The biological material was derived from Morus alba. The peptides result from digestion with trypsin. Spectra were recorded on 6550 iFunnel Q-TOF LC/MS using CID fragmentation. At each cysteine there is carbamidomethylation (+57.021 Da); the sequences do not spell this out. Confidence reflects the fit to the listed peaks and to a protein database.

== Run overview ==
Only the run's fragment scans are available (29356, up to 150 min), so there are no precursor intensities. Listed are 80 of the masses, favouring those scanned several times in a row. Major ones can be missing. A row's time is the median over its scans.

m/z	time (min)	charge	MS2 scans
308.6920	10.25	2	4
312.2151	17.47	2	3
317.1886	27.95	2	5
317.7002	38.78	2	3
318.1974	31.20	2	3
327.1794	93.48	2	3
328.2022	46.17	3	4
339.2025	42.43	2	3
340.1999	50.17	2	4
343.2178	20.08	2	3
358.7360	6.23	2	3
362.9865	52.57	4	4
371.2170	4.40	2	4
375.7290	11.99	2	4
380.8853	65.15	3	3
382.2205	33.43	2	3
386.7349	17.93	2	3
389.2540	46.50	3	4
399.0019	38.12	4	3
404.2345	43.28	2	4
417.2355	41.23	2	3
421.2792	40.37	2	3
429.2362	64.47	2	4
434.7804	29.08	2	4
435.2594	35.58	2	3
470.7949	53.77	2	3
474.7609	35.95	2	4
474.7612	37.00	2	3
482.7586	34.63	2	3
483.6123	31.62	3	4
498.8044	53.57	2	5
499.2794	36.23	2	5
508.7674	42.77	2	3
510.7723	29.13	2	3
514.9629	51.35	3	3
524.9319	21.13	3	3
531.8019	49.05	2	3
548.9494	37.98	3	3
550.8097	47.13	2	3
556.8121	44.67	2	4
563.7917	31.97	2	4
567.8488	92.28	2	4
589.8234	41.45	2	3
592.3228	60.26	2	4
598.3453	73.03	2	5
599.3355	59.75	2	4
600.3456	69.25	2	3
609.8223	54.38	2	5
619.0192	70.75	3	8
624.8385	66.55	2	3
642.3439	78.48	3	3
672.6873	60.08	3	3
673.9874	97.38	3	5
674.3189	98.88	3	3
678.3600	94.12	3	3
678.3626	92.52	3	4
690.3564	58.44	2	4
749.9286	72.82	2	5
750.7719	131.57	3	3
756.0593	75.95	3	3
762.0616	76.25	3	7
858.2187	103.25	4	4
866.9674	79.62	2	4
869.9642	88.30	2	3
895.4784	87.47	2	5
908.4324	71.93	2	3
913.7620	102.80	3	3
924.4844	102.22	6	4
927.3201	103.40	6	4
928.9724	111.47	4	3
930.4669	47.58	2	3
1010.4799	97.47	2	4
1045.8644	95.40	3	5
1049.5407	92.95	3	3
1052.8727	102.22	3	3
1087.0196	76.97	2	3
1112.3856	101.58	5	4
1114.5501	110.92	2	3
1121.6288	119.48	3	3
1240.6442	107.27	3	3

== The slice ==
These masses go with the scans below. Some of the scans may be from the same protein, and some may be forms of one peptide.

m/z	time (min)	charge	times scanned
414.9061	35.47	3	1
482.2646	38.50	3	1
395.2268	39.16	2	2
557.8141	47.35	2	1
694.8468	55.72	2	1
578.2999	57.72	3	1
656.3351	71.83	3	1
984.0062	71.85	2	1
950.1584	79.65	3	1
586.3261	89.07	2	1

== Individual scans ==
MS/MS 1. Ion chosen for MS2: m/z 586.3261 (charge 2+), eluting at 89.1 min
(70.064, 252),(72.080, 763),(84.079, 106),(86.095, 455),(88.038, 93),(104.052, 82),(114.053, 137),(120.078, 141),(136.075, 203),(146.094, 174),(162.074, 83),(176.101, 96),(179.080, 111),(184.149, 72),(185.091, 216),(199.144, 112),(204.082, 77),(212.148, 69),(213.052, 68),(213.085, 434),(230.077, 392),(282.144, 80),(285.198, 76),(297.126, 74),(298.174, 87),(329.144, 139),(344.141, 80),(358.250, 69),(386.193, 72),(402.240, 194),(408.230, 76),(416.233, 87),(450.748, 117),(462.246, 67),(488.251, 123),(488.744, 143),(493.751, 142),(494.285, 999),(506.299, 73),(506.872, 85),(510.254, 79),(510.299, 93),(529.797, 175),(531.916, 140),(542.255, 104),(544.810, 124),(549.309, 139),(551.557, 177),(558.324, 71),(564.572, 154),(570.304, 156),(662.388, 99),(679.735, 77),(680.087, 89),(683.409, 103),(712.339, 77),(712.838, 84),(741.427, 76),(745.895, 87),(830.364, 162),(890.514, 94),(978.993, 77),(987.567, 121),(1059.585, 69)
Fragment matches: 402.240 = y3, 549.309 = y4, 662.388 = y5, 890.514 = y7, 987.567 = y8, 494.285 = y8(2+), 529.797 = y9(2+), 114.053 = b1, 185.091 = b2, 282.144 = b3, 510.254 = b5, 70.064 = immonium P, 86.095 = immonium L/I, 88.038 = immonium D, 120.078 = immonium F
Ranked matches:
* (ac)-AAPDLLFNLR: 99%
Source protein: Coatomer subunit epsilon (L484_025945, W9R7F8, Morus notabilis)

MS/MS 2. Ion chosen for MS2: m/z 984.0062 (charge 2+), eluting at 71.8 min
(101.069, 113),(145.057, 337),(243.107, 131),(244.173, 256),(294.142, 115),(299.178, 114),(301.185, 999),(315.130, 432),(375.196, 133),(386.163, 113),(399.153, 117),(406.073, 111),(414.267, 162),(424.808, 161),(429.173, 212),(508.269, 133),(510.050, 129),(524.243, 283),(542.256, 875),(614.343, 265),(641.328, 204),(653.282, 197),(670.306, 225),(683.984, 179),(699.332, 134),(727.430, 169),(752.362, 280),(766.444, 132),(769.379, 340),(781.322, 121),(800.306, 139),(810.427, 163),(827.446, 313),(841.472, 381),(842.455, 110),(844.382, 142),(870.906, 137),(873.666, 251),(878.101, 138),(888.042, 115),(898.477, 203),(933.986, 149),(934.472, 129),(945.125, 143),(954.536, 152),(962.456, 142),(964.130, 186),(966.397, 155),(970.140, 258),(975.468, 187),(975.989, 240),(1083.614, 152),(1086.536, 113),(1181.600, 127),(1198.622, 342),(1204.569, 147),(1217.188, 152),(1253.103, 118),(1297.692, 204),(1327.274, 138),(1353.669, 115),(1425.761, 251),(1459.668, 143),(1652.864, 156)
Fragment matches: 301.185 = y3, 414.267 = y4, 614.343 = y6, 727.430 = y7, 841.472 = y8, 1083.614 = y10, 1198.622 = y11, 1297.692 = y12, 1425.761 = y13, 1652.864 = y15, 315.130 = b3, 429.173 = b4, 542.256 = b5, 670.306 = b6, 769.379 = b7, 1353.669 = b12, 1181.600 = y11-17, 524.243 = b5-18, 653.282 = b6-17, 752.362 = b7-17, 243.107 = QN internal, 101.069 = immonium Q
Ranked matches:
* DAQNLQVDELNLAEIGPK: 99%
Source protein: diaminopimelate epimerase (L484_008907, W9REY5, Morus notabilis)

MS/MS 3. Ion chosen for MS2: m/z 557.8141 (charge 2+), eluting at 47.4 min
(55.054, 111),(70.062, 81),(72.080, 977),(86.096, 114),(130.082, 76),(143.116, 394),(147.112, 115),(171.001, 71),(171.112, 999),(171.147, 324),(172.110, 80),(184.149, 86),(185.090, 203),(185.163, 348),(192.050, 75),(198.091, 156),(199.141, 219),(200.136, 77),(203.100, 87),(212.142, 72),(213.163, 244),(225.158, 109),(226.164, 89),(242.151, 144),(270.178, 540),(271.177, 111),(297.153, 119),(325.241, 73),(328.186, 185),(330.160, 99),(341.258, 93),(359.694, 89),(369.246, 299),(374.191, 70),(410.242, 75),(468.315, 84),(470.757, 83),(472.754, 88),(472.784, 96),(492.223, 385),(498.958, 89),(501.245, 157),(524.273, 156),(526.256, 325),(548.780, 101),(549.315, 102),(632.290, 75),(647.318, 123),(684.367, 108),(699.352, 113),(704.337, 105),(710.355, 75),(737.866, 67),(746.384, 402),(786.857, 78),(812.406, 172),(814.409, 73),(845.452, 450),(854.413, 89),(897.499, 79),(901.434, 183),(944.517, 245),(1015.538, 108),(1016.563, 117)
Fragment matches: 147.112 = y1, 647.318 = y5, 746.384 = y6, 845.452 = y7, 944.517 = y8, 472.754 = y8(2+), 1015.538 = y9, 171.112 = b2, 270.178 = b3, 369.246 = b4, 468.315 = b5, 143.116 = a2, 72.080 = immonium V
Ranked matches:
* VAVVVANEWK: 99%
Source protein: Microtubule-associated protein 70-2 (L484_005541, W9QPZ4, Morus notabilis)

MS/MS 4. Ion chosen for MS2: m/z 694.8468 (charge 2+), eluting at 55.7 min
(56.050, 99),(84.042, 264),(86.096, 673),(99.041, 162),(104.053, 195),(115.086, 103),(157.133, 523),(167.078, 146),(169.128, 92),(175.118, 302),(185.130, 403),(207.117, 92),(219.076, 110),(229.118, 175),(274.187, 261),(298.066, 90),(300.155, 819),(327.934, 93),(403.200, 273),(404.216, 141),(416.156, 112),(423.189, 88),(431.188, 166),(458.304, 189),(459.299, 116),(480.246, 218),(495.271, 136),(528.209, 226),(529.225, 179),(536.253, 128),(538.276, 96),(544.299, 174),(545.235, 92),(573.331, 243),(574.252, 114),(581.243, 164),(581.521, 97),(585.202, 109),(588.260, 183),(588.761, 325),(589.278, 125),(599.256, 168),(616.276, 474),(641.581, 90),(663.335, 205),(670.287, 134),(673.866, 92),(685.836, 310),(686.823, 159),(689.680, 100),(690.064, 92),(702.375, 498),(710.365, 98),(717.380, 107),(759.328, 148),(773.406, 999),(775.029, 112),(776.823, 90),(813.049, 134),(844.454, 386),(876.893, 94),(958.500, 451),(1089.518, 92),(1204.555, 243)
Fragment matches: 175.118 = y1, 274.187 = y2, 458.304 = y4, 573.331 = y5, 702.375 = y6, 773.406 = y7, 844.454 = y8, 958.500 = y9, 1089.518 = y10, 1204.555 = y11, 185.130 = b2, 300.155 = b3, 431.188 = b4, 545.235 = b5, 616.276 = b6, 536.253 = y10-18(2+), 528.209 = b5-17, 599.256 = b6-17, 670.287 = b7-17, 157.133 = a2, 403.200 = a4, 685.836 = precursor-18(2+), 229.118 = LD internal, 86.096 = immonium L/I, 104.053 = immonium M
Ranked matches:
* ALDMNAAEDAIVR: 99%
Source protein: Thiamine thiazole synthase, chloroplastic (THI1, W9S2E9, Morus notabilis)

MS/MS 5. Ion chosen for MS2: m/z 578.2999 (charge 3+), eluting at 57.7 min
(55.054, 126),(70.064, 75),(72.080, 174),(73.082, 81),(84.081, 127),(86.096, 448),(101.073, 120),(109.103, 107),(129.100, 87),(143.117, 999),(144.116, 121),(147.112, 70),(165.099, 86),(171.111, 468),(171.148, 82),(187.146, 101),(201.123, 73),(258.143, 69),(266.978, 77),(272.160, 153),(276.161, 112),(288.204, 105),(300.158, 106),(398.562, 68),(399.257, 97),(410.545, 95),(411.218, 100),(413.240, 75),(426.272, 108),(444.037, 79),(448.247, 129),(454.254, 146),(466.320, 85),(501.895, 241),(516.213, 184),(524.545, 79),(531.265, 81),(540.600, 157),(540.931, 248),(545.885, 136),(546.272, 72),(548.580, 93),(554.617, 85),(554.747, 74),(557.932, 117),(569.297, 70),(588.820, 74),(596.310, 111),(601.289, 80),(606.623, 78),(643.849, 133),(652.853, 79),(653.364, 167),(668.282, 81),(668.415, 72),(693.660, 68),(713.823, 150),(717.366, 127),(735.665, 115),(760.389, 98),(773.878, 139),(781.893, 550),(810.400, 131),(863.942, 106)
Fragment matches: 147.112 = y1, 596.310 = y10(2+), 652.853 = y11(2+), 717.366 = y12(2+), 781.893 = y13(2+), 554.617 = y14(3+), 171.111 = b2, 300.158 = b3, 258.143 = y2-18, 643.849 = y11-18(2+), 143.117 = a2, 272.160 = a3, 72.080 = immonium V, 84.081 = immonium K-17, 86.096 = immonium L/I
Ranked matches:
* AVEELTEELSKVEEK: 90%
Source protein: Microtubule-associated protein 70-2 (L484_005541, W9QPZ4, Morus notabilis)

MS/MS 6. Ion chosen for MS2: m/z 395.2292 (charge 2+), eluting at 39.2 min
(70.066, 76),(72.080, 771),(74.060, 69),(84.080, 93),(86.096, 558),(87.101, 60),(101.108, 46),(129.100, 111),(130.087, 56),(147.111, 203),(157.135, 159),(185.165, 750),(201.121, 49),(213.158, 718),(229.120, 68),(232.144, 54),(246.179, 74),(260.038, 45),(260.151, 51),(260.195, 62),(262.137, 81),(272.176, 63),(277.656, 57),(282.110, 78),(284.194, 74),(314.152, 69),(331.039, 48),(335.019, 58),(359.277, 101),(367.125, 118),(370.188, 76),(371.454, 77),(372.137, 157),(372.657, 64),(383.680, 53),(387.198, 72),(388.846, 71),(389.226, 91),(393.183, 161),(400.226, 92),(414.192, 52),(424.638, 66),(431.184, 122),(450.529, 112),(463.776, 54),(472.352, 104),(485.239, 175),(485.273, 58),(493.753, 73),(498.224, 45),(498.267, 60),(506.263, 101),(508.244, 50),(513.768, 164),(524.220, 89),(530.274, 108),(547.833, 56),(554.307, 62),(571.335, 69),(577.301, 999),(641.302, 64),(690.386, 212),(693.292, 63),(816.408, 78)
Fragment matches: 147.111 = y1, 262.137 = y2, 393.183 = y3, 506.263 = y4, 577.301 = y5, 690.386 = y6, 213.158 = b2, 284.194 = b3, 129.100 = y1-18, 130.087 = y1-17, 185.165 = a2, 72.080 = immonium V, 84.080 = immonium K-17, 86.096 = immonium L/I, 101.108 = immonium K, 87.101 = immonium L/I+i
Ranked matches:
* VLALMDK: 99%
Source protein: Nuclear pore complex protein (L484_012581, W9QKS5, Morus notabilis)

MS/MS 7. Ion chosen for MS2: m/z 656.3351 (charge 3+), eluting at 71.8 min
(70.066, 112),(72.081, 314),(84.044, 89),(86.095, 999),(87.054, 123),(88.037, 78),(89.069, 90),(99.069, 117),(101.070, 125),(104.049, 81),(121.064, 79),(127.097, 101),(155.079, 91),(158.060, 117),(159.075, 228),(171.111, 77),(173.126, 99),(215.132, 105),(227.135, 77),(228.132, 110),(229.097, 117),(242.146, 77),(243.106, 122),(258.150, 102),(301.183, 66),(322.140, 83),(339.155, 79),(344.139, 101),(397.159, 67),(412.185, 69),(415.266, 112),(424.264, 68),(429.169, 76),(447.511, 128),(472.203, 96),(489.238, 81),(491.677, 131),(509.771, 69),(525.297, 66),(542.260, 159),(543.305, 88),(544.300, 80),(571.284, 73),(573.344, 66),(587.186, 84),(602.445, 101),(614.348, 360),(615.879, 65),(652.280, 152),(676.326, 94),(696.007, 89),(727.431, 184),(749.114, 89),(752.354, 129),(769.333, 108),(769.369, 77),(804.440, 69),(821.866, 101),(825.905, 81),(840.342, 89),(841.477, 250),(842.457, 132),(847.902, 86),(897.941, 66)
Same neutral mass as scan 2, in a different charge state and at about the same time. Shared peaks include scan 2's b4, b5, b7, y3, y6, y7 and y8.
Fragment matches: 301.183 = y3, 543.305 = y5, 614.348 = y6, 727.431 = y7, 841.477 = y8, 429.169 = b4, 542.260 = b5, 769.369 = b7, 227.135 = y2-17, 525.297 = y5-18, 752.354 = b7-17, 88.037 = a1, 159.075 = a2, 155.079 = GP internal, 171.111 = IG internal, 228.132 = NL internal, 242.146 = LQ internal, 243.106 = QN internal, 472.203 = QVDE internal, 70.066 = immonium P, 72.081 = immonium V, 84.044 = immonium E-18, 86.095 = immonium L/I, 87.054 = immonium N, 101.070 = immonium Q
Ranked matches:
* DAQNLQVDELNLAEIGPK: 90%
Source protein: diaminopimelate epimerase (L484_008907, W9REY5, Morus notabilis)

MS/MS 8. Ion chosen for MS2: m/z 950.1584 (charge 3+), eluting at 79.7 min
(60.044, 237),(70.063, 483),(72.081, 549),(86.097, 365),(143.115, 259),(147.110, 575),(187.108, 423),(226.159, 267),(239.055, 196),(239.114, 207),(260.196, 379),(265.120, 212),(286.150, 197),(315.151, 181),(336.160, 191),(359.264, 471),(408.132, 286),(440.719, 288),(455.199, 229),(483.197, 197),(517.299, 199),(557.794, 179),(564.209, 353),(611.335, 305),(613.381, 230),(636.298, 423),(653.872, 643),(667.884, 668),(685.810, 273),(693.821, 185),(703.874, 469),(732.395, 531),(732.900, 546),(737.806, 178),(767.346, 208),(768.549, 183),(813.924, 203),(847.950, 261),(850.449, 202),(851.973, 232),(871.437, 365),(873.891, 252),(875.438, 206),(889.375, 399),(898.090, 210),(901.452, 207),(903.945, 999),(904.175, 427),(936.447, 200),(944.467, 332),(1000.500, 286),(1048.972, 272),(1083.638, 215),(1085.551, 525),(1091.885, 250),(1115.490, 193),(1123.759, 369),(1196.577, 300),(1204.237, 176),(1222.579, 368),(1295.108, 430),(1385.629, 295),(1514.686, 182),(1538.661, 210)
Fragment matches: 147.110 = y1, 260.196 = y2, 359.264 = y3, 850.449 = y7, 1222.579 = y10, 1385.629 = y11, 1514.686 = y12, 226.159 = b2, 611.335 = b11(2+), 667.884 = b12(2+), 732.395 = b13(2+), 813.924 = b14(2+), 871.437 = b15(2+), 1295.108 = b22(2+), 1048.972 = b18-17(2+), 944.467 = precursor-17(3+), 70.063 = immonium P, 72.081 = immonium V, 86.097 = immonium L/I, 732.900 = b13(2+)+i
Ranked matches:
* KPAHIFLDELGIEYDEQDNYVVIK: 90%
Source protein: Thiamine thiazole synthase, chloroplastic (THI1, W9S2E9, Morus notabilis)

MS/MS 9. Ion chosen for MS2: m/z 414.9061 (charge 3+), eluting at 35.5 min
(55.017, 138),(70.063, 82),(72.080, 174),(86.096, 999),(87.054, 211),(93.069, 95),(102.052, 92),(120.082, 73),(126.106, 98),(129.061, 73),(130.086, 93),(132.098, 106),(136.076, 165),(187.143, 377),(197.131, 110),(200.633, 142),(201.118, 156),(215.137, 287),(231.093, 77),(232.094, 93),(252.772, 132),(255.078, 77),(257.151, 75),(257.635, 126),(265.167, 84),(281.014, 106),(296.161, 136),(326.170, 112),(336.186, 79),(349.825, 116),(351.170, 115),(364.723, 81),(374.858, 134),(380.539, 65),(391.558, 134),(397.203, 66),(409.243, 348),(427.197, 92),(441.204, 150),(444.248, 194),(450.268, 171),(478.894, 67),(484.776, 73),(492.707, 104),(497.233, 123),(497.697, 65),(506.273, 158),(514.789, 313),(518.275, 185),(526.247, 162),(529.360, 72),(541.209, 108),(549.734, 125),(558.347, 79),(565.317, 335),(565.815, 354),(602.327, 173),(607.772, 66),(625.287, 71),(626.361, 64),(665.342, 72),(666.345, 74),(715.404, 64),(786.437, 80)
Fragment matches: 602.327 = y5, 715.404 = y6, 786.437 = y7, 450.268 = y8(2+), 514.789 = y9(2+), 565.317 = y10(2+), 215.137 = b2, 506.273 = y9-17(2+), 197.131 = b2-18, 326.170 = b3-18, 187.143 = a2, 70.063 = immonium P, 86.096 = immonium L/I, 565.815 = y10(2+)+i
Ranked matches:
* LTEIALSDPKR: 99%
Source protein: Putative transcription factor PosF21 (L484_019401, W9SFG5, Morus notabilis)

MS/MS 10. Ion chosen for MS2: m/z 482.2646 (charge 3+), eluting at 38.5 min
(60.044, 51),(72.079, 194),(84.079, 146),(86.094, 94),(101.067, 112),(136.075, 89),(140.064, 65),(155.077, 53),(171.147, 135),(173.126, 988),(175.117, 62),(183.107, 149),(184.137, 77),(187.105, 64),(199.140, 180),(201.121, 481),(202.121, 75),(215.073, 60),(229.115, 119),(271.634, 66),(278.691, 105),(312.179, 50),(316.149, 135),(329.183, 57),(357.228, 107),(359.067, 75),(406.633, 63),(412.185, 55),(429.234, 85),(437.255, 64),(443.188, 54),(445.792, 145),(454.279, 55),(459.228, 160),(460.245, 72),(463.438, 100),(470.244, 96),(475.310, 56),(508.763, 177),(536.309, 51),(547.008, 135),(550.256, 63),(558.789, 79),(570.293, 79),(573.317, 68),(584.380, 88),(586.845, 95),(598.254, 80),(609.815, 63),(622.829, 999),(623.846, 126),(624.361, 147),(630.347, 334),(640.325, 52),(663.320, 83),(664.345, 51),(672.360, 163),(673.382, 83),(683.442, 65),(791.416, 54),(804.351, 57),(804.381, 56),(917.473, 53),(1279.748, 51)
Fragment matches: -
Ranked matches: unassigned

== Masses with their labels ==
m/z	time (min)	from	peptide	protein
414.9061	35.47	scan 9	LTEIALSDPKR	Putative transcription factor PosF21 (W9SFG5)
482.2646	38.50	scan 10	unknown	-
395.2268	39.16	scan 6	VLALMDK	Nuclear pore complex protein (W9QKS5)
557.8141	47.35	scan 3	VAVVVANEWK	Microtubule-associated protein 70-2 (W9QPZ4)
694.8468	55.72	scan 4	ALDMNAAEDAIVR	THI1
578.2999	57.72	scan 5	AVEELTEELSKVEEK	Microtubule-associated protein 70-2 (W9QPZ4)
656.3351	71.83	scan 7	DAQNLQVDELNLAEIGPK	diaminopimelate epimerase (W9REY5)
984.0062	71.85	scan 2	DAQNLQVDELNLAEIGPK	diaminopimelate epimerase (W9REY5)
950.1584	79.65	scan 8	KPAHIFLDELGIEYDEQDNYVVIK	THI1
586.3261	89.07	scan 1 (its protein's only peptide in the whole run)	(ac)-AAPDLLFNLR	Coatomer subunit epsilon (W9R7F8) (rests on one peptide)

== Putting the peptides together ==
- Scans 3 and 5: 2 peptides of Microtubule-associated protein 70-2 (L484_005541, W9QPZ4, Morus notabilis). These scans cover residues 102-116 and 313-322 of its 637 residues.
- Scans 4 and 8: 2 peptides of Thiamine thiazole synthase, chloroplastic (THI1, W9S2E9, Morus notabilis). These scans cover residues 140-163 and 262-274 of its 353 residues.